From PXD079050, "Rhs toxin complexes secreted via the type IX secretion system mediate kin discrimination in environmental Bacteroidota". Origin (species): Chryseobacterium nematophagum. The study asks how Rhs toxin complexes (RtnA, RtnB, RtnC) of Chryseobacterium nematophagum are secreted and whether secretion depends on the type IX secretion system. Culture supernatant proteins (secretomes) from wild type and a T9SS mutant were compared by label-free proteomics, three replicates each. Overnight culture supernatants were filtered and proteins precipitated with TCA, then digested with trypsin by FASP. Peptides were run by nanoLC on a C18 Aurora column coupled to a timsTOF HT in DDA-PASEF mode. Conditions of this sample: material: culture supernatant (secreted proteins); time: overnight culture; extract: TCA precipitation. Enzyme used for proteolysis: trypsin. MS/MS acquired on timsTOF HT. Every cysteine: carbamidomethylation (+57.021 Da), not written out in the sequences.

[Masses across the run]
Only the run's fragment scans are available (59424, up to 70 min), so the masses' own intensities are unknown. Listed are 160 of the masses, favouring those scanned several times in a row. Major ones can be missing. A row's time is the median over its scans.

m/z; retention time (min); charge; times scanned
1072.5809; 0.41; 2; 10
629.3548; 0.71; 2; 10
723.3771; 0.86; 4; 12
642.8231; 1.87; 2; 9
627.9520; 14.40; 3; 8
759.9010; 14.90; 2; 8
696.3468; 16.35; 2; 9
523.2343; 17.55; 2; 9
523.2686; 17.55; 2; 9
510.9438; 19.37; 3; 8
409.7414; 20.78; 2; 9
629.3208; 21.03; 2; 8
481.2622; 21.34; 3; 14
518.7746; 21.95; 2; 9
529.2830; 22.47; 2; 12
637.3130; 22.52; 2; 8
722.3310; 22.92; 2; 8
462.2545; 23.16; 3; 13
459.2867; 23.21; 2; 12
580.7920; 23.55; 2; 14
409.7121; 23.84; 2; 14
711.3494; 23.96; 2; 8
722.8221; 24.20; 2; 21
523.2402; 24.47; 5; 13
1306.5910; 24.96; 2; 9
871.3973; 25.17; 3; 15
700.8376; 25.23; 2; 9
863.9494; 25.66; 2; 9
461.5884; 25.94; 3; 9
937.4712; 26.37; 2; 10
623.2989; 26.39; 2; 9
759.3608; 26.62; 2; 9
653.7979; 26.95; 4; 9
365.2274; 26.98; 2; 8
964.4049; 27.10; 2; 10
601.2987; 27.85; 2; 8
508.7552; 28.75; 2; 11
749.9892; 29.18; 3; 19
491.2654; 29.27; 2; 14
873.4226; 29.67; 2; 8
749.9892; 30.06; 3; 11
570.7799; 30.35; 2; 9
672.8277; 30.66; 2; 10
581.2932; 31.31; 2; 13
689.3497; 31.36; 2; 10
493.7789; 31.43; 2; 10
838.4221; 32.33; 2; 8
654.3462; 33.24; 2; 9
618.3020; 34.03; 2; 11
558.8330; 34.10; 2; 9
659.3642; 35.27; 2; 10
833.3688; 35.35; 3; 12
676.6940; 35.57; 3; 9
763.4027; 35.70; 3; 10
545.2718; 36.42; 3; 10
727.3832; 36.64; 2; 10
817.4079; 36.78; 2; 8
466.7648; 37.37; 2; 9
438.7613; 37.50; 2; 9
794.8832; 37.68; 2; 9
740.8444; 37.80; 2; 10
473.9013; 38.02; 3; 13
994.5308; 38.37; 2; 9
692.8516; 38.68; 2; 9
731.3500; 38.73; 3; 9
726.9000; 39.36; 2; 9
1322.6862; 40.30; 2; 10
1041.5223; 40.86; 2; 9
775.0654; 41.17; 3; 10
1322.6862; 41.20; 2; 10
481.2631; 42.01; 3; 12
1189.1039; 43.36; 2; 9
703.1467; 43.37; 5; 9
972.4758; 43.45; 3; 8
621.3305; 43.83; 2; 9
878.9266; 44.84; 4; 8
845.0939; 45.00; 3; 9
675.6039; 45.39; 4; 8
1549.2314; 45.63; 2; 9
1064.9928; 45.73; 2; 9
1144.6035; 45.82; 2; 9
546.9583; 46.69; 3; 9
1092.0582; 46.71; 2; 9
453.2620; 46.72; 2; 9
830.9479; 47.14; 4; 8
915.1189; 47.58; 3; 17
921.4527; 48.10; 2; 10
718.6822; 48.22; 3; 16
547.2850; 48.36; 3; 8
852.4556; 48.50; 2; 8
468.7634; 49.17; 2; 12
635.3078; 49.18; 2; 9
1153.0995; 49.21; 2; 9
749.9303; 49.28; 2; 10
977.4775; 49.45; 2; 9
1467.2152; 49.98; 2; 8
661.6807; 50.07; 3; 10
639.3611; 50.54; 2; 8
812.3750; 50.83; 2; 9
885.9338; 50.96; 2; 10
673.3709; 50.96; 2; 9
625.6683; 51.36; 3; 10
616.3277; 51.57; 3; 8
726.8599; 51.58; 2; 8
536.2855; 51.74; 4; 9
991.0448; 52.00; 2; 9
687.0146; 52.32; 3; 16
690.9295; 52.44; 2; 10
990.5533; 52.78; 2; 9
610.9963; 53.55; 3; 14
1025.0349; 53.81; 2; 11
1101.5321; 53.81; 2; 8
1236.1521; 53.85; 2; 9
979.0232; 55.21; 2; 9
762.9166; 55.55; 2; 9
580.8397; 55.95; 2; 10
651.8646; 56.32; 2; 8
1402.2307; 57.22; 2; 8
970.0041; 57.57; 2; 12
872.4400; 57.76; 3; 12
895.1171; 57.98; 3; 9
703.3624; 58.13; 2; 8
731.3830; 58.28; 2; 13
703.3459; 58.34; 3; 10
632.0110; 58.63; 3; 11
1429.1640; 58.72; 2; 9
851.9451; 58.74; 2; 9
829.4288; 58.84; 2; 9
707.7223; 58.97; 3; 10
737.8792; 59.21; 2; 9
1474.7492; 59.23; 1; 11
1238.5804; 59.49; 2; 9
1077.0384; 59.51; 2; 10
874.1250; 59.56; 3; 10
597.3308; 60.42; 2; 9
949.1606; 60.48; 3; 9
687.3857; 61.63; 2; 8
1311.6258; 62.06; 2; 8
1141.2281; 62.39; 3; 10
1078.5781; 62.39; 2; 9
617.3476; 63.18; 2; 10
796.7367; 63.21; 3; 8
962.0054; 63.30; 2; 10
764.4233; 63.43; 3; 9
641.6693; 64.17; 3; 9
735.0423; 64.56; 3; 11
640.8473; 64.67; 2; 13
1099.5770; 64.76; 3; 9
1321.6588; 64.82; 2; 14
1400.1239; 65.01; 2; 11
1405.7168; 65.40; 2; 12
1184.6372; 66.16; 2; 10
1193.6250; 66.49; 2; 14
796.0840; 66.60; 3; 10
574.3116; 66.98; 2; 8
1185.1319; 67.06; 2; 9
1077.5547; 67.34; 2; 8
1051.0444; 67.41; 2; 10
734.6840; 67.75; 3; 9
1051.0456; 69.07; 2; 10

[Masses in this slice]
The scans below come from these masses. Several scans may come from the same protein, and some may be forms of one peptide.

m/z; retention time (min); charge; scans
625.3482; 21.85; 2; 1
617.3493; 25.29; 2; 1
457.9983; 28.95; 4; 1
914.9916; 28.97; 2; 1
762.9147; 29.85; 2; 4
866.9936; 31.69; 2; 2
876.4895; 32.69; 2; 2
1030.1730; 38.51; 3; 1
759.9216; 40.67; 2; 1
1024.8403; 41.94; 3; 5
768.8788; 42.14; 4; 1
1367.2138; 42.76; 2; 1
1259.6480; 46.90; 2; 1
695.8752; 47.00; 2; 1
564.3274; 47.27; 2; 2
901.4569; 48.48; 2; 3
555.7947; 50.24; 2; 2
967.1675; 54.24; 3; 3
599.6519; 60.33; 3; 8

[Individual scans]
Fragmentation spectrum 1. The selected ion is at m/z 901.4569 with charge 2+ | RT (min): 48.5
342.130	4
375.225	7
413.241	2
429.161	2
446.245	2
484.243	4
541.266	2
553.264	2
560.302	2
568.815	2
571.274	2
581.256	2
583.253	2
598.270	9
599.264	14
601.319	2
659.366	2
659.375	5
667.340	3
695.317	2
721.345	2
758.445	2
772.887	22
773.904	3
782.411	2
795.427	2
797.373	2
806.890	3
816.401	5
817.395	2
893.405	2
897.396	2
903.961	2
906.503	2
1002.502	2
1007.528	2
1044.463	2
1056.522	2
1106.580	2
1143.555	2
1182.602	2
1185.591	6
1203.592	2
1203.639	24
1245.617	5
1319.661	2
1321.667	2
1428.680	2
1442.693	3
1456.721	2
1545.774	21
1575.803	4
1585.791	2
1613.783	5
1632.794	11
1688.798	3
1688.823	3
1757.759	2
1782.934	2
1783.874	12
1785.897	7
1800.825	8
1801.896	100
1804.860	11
Peak annotations:
342.13	int PED
375.23	y3
429.16	int SPED
484.24	b5
571.27	a6
581.26	b6-H2O
599.26	b6
659.38	y6
758.45	y7
772.89	y14^2
816.40	y15^2
897.40	b9
1044.46	b10
1106.58	y10
1203.64	y11
1613.78	y15-H2O
1688.82	y16
1801.90	precursor
Match: IGSPEDPSNFVNAVIDK, confident, 99%
Protein: L-glutamate gamma-semialdehyde dehydrogenase (pruA, A0A3M7LAH3)

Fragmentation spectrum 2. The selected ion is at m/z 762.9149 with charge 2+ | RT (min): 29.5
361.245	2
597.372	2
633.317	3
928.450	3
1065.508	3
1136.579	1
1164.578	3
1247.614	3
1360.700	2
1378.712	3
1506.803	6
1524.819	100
Peak annotations:
361.25	y3
597.37	y5
633.32	b12^2
928.45	b9
1065.51	b10
1136.58	a11
1164.58	b11
1247.61	b12-H2O
1360.70	b13-H2O
1378.71	b13
1524.82	precursor
Match: NSITRPGSDHVTLK, fairly confident, 90%
Protein: Serine endopeptidase (D1632_07805, A0A3M7LDB4)

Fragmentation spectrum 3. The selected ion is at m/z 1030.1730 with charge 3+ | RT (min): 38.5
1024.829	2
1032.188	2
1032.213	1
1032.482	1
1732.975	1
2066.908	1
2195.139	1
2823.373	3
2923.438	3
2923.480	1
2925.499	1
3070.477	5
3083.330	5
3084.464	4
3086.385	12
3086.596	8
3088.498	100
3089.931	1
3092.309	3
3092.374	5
Peak annotations:
1732.98	b16
2195.14	b20
2923.44	b27
3088.50	precursor
Match: LLNSITRPGSDHVTLKYPSDGDEDVNVM(ox), tentative, 60% / another sequence or form, tentative, 40%
Protein: Serine endopeptidase (D1632_07805, A0A3M7LDB4), if the peptide is right

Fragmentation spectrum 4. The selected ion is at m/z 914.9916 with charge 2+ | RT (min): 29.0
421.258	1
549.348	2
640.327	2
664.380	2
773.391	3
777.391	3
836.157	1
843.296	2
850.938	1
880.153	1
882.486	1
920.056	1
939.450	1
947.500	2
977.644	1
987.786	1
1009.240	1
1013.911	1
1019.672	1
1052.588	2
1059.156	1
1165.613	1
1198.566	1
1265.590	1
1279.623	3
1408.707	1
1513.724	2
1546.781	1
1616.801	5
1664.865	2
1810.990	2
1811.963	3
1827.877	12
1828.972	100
Peak annotations:
421.26	b4
549.35	b5
640.33	y6
664.38	b6
773.39	y14^2
777.39	y7
882.49	b8
947.50	y9
1052.59	b10
1165.61	y11
1408.71	y13
1616.80	y15
1664.87	b16-H2O
1828.97	precursor
Match: VLAHKDFAGLHFTGSTK, confident, 99%
Protein: L-glutamate gamma-semialdehyde dehydrogenase (pruA, A0A3M7LAH3)

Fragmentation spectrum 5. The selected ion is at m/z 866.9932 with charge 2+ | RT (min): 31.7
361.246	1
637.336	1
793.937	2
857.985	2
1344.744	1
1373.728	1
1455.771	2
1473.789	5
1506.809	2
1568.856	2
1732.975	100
Peak annotations:
361.25	y3
637.34	b12^2
793.94	b15^2
857.99	precursor-H2O^2
1455.77	b14-H2O
1473.79	b14
1506.81	y14
1568.86	b15-H2O
1732.98	precursor
Match: LLNSIT(-h2o)RPGSDHVTLK, doubtful, 10% / LLNS(-h2o)ITRPGSDHVTLK, doubtful, 10% / LLNSITRPGS(-h2o)DHVTLK, doubtful, 10% / LLNSITRPGSD(-h2o)HVTLK, doubtful, 5% / another sequence or form, leaning, 65%
Protein: Serine endopeptidase (D1632_07805, A0A3M7LDB4), if the peptide is right

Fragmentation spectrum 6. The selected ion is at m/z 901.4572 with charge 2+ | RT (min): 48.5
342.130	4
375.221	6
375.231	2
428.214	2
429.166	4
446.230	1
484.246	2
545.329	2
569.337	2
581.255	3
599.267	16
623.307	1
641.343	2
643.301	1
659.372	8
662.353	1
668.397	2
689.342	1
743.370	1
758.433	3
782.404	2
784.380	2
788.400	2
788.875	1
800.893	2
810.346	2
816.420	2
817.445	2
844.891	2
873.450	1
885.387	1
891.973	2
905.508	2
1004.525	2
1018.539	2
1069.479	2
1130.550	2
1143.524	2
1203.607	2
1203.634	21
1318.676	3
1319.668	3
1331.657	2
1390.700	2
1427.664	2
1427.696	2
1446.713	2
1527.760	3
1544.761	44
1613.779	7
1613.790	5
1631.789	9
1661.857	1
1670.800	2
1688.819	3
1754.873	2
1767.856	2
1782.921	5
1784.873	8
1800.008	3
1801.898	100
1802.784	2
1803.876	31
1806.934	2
The same precursor as scan 1 and at about the same time. The peaks in common include scan 1's b5, b6, y3, y6, y7, y11 and y16.
Peak annotations:
342.13	int PED
375.22	y3
484.25	b5
545.33	y5
581.26	b6-H2O
599.27	b6
659.37	y6
758.43	y7
905.51	y8
1143.52	b11
1203.63	y11
1318.68	y12
1319.67	y12 iso1
1427.70	b14
1527.76	y14-NH3
1544.76	y14
1613.78	y15-H2O
1631.79	y15
1670.80	y16-H2O
1688.82	y16
1801.90	precursor
Match: IGSPEDPSNFVNAVIDK, confident, 99%
Protein: L-glutamate gamma-semialdehyde dehydrogenase (pruA, A0A3M7LAH3)

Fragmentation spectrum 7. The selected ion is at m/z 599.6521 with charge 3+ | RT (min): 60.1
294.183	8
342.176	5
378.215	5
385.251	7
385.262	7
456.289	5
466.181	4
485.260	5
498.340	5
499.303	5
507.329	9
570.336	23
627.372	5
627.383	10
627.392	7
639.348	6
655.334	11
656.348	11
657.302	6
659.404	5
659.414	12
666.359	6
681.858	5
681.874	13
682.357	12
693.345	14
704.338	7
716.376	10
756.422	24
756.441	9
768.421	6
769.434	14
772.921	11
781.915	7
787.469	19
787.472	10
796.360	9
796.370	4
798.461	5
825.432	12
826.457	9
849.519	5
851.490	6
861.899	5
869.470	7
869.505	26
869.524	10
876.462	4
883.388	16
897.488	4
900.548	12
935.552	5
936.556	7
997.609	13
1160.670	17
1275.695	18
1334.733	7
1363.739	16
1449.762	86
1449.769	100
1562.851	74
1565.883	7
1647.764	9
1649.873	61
Peak annotations: none made
Match: no confident match

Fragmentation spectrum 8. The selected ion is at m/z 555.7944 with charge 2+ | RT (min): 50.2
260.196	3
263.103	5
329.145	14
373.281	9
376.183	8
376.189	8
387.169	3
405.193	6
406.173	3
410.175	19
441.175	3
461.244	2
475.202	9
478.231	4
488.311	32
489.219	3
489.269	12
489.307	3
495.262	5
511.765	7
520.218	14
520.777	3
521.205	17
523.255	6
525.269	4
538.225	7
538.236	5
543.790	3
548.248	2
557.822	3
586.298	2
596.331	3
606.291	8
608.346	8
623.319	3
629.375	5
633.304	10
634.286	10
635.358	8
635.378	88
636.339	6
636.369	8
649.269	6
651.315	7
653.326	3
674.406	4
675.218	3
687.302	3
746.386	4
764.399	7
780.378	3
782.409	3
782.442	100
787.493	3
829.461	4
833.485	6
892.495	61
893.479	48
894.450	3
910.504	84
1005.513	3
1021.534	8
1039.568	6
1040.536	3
Peak annotations:
260.20	y2
263.10	int FD
329.15	b3
373.28	y3
376.19	int FDL
488.31	y4
489.27	int FDLL
511.77	y8-NH3^2
523.26	int FFDL
635.38	y5
782.44	y6
892.50	y7-H2O
893.48	y7-NH3
910.50	y7
1021.53	y8-H2O
Match: AEQFFDLLK, confident, 99%
Protein: Uncharacterized protein (D1631_13490, A0A3M7L9G6)

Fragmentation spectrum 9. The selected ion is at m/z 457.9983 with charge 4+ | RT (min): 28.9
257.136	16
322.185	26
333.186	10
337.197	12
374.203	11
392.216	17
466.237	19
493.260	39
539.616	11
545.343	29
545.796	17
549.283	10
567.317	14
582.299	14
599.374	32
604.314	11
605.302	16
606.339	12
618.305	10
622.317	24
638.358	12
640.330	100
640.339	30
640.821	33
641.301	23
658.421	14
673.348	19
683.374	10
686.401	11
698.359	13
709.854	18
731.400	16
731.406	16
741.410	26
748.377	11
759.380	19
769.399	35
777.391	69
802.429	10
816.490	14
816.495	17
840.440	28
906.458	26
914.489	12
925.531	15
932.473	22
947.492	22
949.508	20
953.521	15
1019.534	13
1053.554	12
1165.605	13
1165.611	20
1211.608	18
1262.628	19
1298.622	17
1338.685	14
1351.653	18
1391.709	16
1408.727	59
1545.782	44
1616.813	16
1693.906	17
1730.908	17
Same neutral mass as scan 4, at another charge and at about the same time. Shared peaks include that scan's y6, y7, y9, y11, y13 and y15.
Peak annotations:
337.20	int AHK
374.20	y4-H2O
392.22	y4
493.26	y5
539.62	y15^3
622.32	y6-H2O
640.33	y6
640.82	y12^2
759.38	y7-H2O
777.39	y7
947.49	y9
1165.61	y11
1262.63	y12-H2O
1391.71	y13-NH3
1408.73	y13
1545.78	y14
1616.81	y15
Match: VLAHKDFAGLHFTGSTK, confident, 99%
Protein: L-glutamate gamma-semialdehyde dehydrogenase (pruA, A0A3M7LAH3)

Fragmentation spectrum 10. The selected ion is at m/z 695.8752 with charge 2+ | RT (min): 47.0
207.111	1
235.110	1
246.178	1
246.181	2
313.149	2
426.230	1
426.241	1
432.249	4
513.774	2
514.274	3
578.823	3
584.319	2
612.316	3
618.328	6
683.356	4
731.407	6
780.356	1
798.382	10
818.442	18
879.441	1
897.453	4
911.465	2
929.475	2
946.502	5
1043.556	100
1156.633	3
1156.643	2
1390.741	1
Peak annotations:
207.11	a2
235.11	b2
246.18	y2
313.15	int PQS
432.25	y4
513.77	y9-NH3^2
578.82	y10^2
612.32	int PQSLW
618.33	y5
683.36	int PQSLWA
731.41	y6
818.44	y7
929.48	y8-NH3
946.50	y8
1043.56	y9
1156.63	y10
1390.74	precursor
Match: AYIPQSLWADVK, confident, 99%
Protein: L-glutamate gamma-semialdehyde dehydrogenase (pruA, A0A3M7LAH3)

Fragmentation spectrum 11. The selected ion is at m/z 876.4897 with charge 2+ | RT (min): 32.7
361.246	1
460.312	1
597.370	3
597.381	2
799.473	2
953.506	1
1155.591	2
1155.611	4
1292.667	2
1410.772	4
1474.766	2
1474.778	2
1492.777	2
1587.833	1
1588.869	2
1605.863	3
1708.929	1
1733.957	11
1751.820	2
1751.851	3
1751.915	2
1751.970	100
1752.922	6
Against scan 2, this peptide measures about 227.15 Da heavier. The peaks in common include that scan's y3 and y5. Moved by the same mass: that scan's b9 to 1155.59 (b11 here), b10 to 1292.67 (b12 here), b13 to 1605.86 (b15 here).
Peak annotations:
361.25	y3
460.31	y4
597.37	y5
799.47	b7
953.51	y9
1155.59	b11
1292.67	b12
1410.77	y13
1474.77	b14-H2O
1492.78	b14
1587.83	b15-H2O
1605.86	b15
1751.97	precursor
Match: LLN(deam)SITRPGSDHVTLK, fairly confident, 85% / another sequence or form, doubtful, 15%
Protein: Serine endopeptidase (D1632_07805, A0A3M7LDB4)

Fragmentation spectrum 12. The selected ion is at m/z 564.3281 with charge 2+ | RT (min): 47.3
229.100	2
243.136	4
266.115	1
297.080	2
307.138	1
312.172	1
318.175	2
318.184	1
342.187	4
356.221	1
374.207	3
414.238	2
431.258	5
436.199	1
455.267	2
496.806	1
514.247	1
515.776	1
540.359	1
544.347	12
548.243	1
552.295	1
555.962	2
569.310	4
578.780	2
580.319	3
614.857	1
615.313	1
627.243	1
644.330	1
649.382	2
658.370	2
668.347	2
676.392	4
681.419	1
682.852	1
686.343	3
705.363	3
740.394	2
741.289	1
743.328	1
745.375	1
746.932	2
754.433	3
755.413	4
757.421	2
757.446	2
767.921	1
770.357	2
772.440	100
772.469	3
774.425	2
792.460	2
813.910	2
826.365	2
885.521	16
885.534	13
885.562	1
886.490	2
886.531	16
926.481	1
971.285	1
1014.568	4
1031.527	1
Peak annotations:
229.10	int PM
243.14	b2
318.18	y3
342.19	int IPM
356.22	b3
414.24	y4-NH3
431.26	y4
455.27	int IPMI
544.35	y5
569.31	int PMIIN
658.37	y6-NH3
755.41	y7-NH3
772.44	y7
792.46	b7-H2O
885.52	y8
1014.57	y9
Match: IEIPMIINGK, confident, 99%
Protein: L-glutamate gamma-semialdehyde dehydrogenase (pruA, A0A3M7LAH3)

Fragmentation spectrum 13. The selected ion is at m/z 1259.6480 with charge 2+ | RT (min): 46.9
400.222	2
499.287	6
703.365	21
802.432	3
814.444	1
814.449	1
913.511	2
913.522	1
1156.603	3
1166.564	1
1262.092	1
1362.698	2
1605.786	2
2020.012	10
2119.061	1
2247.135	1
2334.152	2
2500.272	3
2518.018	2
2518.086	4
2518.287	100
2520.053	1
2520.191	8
Peak annotations:
400.22	b4
499.29	b5
703.37	y7
802.43	y8
814.44	b8
913.51	b9
1156.60	b11
1166.56	y11
1362.70	y13
1605.79	y15
2020.01	y19
2119.06	y20
2247.14	y21
2334.15	y22
2518.29	precursor
Match: AISQVPFAVNEPVNSYVPGSSEVK, fairly confident, 90%
Protein: L-glutamate gamma-semialdehyde dehydrogenase (pruA, A0A3M7LAH3)

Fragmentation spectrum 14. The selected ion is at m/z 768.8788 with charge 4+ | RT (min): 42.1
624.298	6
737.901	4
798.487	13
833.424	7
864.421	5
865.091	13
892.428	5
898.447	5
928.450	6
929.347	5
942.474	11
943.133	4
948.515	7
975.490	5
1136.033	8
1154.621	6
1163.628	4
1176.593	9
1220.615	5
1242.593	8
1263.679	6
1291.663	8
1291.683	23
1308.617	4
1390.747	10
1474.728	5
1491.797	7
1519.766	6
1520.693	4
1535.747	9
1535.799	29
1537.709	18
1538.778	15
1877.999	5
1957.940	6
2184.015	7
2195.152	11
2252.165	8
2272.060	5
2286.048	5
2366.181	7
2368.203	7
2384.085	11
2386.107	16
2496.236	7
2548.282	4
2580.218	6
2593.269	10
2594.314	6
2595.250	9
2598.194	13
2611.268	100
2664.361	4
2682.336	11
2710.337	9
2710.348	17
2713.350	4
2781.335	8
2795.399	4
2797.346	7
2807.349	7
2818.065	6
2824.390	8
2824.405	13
Peak annotations:
798.49	b7
948.52	b17^2
1154.62	b11
1263.68	a12
1291.68	b12
1390.75	b13
1491.80	b14
2195.15	b20
2252.17	b21
2496.24	b23
2593.27	b24-H2O
2611.27	b24
2682.34	a25
2710.34	b25
2807.35	b26-NH3
2824.39	b26
Match: LLNSITRPGSDHVTLKYPSDGDEDVNVM, fairly confident, 90%
Protein: Serine endopeptidase (D1632_07805, A0A3M7LDB4)

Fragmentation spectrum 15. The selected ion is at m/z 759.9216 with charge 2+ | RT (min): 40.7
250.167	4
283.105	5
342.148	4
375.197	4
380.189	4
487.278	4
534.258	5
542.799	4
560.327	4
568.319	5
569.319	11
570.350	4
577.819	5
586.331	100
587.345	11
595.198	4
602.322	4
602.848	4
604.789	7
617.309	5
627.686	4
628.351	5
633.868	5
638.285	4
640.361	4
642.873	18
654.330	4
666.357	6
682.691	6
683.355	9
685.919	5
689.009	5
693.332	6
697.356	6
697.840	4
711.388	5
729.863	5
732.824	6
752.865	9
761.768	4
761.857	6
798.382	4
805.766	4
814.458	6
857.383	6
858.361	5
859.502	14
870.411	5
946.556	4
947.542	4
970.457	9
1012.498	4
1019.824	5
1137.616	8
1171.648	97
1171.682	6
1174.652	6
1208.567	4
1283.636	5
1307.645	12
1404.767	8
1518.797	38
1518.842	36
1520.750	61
Relative to scan 10, the neutral mass is about 128.09 Da heavier. Shifted by that mass, divided by the ion's charge: that scan's y6 to 859.50 (y7 here), y9 to 1171.65 (y10 here), y10^2 to 642.87 (y11^2 here).
Peak annotations:
577.82	y10-NH3^2
586.33	y10^2
633.87	y11-H2O^2
642.87	y11^2
683.36	int PQSLWA
859.50	y7
1171.65	y10
Match: AYIPQSLWADVKK, leaning, 80% / another sequence or form, doubtful, 20%
Protein: L-glutamate gamma-semialdehyde dehydrogenase (pruA, A0A3M7LAH3), if the peptide is right

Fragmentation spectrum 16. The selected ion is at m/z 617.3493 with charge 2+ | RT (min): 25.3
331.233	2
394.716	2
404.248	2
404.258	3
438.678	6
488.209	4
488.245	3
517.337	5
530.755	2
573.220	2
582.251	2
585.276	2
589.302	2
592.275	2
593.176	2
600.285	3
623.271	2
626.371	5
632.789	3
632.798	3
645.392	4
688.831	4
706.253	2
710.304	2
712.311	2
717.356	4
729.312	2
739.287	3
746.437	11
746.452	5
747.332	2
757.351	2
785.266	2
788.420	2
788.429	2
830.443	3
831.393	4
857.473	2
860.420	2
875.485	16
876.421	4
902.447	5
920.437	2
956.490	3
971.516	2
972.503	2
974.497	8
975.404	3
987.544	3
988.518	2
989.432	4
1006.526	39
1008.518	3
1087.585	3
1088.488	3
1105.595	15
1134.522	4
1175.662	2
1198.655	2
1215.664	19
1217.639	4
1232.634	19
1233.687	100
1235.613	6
Peak annotations:
404.25	y4
488.25	b4
517.34	y5
589.30	b5
645.39	y6
717.36	b6
746.44	y7
830.44	b7
857.47	y8-H2O
875.49	y8
956.49	b9-H2O
974.50	b9
988.52	y9-H2O
1006.53	y9
1087.59	b10
1105.60	y10
1233.69	precursor
Match: KVMETQIGSIK, confident, 99%
Protein: L-glutamate gamma-semialdehyde dehydrogenase (pruA, A0A3M7LAH3)

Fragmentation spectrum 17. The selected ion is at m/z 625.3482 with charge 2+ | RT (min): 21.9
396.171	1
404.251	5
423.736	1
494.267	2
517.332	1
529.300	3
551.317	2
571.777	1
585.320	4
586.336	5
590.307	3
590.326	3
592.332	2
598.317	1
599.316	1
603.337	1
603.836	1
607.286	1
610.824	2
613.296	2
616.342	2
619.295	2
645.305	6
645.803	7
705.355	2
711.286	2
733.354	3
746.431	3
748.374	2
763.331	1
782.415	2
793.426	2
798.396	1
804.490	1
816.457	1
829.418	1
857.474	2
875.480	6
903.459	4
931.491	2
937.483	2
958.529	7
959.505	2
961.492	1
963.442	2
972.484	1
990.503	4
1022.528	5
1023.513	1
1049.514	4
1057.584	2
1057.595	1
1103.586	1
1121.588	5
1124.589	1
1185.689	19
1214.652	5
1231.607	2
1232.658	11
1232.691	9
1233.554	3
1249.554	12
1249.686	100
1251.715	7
Compared with scan 16, the neutral mass is about 16.00 Da heavier. The peaks in common include that scan's y4, y5, y7 and y8. Moved by the same mass: scan 16's b6 to 733.35, b9 to 990.50, b10 to 1103.59, y9 to 1022.53, y10 to 1121.59.
Peak annotations:
404.25	y4
517.33	y5
616.34	precursor-H2O^2
733.35	b6
746.43	y7
829.42	b7-NH3
857.47	y8-H2O
875.48	y8
903.46	b8
972.48	b9-H2O
990.50	b9
1022.53	y9
1057.58	y10-CH4SO
1103.59	b10
1121.59	y10
1249.69	precursor
Match: KVM(ox)ETQIGSIK, fairly confident, 90%
Protein: L-glutamate gamma-semialdehyde dehydrogenase (pruA, A0A3M7LAH3)

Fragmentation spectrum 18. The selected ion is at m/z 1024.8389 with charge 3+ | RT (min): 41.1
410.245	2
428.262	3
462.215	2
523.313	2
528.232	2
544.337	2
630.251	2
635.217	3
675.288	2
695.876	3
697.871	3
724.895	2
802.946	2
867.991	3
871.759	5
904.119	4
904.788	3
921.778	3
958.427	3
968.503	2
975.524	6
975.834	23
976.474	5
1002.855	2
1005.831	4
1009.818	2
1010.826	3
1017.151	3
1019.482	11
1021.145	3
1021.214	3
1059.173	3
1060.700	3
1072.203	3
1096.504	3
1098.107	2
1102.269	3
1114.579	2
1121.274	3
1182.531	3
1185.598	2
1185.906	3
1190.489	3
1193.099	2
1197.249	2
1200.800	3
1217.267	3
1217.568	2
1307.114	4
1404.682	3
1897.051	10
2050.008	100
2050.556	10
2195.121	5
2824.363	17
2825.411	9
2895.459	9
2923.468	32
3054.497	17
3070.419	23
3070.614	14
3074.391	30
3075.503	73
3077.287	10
Peak annotations:
410.25	b4-H2O
695.88	b13^2
802.95	b15^2
2195.12	b20
2824.36	b26
2895.46	a27
2923.47	b27
Match: LLNSITRPGSDHVTLKYPSDGDEDVNVM, tentative, 60% / another sequence or form, tentative, 40%
Protein: Serine endopeptidase (D1632_07805, A0A3M7LDB4), if the peptide is right

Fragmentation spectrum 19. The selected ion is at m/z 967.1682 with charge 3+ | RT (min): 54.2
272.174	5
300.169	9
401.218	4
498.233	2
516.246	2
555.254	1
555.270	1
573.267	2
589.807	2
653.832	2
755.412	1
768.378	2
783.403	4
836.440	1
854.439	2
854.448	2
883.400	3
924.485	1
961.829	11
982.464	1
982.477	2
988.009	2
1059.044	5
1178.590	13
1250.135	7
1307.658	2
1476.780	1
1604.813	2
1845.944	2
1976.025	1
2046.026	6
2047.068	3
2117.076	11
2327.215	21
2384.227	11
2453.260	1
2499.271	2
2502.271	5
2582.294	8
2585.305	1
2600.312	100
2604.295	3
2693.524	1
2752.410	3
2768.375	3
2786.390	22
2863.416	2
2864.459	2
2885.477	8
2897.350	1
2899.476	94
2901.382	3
Peak annotations: none made
Match: no confident match

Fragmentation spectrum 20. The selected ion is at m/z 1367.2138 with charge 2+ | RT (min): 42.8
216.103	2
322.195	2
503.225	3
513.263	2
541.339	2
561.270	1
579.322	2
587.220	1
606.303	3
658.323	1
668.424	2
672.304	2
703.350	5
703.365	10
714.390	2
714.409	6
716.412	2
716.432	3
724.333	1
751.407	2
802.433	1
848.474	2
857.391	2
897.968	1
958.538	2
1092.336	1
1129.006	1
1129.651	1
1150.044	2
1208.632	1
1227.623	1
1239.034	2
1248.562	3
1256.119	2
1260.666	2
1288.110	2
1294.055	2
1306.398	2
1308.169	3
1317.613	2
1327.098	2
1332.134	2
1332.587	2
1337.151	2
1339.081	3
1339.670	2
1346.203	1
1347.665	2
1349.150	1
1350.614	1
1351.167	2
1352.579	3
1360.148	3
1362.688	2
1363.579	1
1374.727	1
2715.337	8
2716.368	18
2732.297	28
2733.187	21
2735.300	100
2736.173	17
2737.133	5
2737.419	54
Compared with scan 13, the neutral mass is about 215.13 Da heavier. Recurring here: that scan's y7, y8 and y13. Shifted by that mass: scan 13's b5 to 714.41 (b7 here).
Peak annotations:
606.30	y6
703.37	y7
714.41	b7
802.43	y8
958.54	b9
1362.69	y13
Match: SKAISQVPFAVNEPVNSYVPGSSEVK, tentative, 60% / another sequence or form, tentative, 40%
Protein: L-glutamate gamma-semialdehyde dehydrogenase (pruA, A0A3M7LAH3), if the peptide is right

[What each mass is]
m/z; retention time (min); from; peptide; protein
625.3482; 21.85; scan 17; KVM(ox)ETQIGSIK; pruA
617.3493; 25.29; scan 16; KVMETQIGSIK; pruA
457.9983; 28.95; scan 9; VLAHKDFAGLHFTGSTK; pruA
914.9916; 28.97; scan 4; VLAHKDFAGLHFTGSTK; pruA
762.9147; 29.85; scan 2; NSITRPGSDHVTLK; Serine endopeptidase (A0A3M7LDB4)
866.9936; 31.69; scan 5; LLNSIT(-h2o)RPGSDHVTLK (only a guess); Serine endopeptidase (A0A3M7LDB4), if the peptide is right
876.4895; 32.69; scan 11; LLN(deam)SITRPGSDHVTLK; Serine endopeptidase (A0A3M7LDB4)
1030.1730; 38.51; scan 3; LLNSITRPGSDHVTLKYPSDGDEDVNVM(ox) (uncertain); Serine endopeptidase (A0A3M7LDB4), if the peptide is right
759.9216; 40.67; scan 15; AYIPQSLWADVKK (uncertain); pruA, if the peptide is right
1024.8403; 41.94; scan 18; LLNSITRPGSDHVTLKYPSDGDEDVNVM (uncertain); Serine endopeptidase (A0A3M7LDB4), if the peptide is right
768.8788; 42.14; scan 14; LLNSITRPGSDHVTLKYPSDGDEDVNVM; Serine endopeptidase (A0A3M7LDB4)
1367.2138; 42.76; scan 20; SKAISQVPFAVNEPVNSYVPGSSEVK (uncertain); pruA, if the peptide is right
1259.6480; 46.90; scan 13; AISQVPFAVNEPVNSYVPGSSEVK; pruA
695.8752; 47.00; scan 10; AYIPQSLWADVK; pruA
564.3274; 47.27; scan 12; IEIPMIINGK; pruA
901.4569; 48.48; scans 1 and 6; IGSPEDPSNFVNAVIDK; pruA
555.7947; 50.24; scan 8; AEQFFDLLK; Uncharacterized protein (A0A3M7L9G6)
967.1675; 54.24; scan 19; unknown; -
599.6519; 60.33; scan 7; unknown; -

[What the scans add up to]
- Scans 1, 4, 6, 9, 10, 12, 13, 16 and 17: 6 peptides of L-glutamate gamma-semialdehyde dehydrogenase (pruA, A0A3M7LAH3). These scans cover residues 4-27, 41-50, 252-268 and 333-372 of its 541 residues. Scans 15 and 20 may belong here too.
- Scans 2, 11 and 14: 3 peptides of Serine endopeptidase (D1632_07805, A0A3M7LDB4). These scans cover residues 46-73 of its 73 residues. Scans 3, 5 and 18 may belong here too.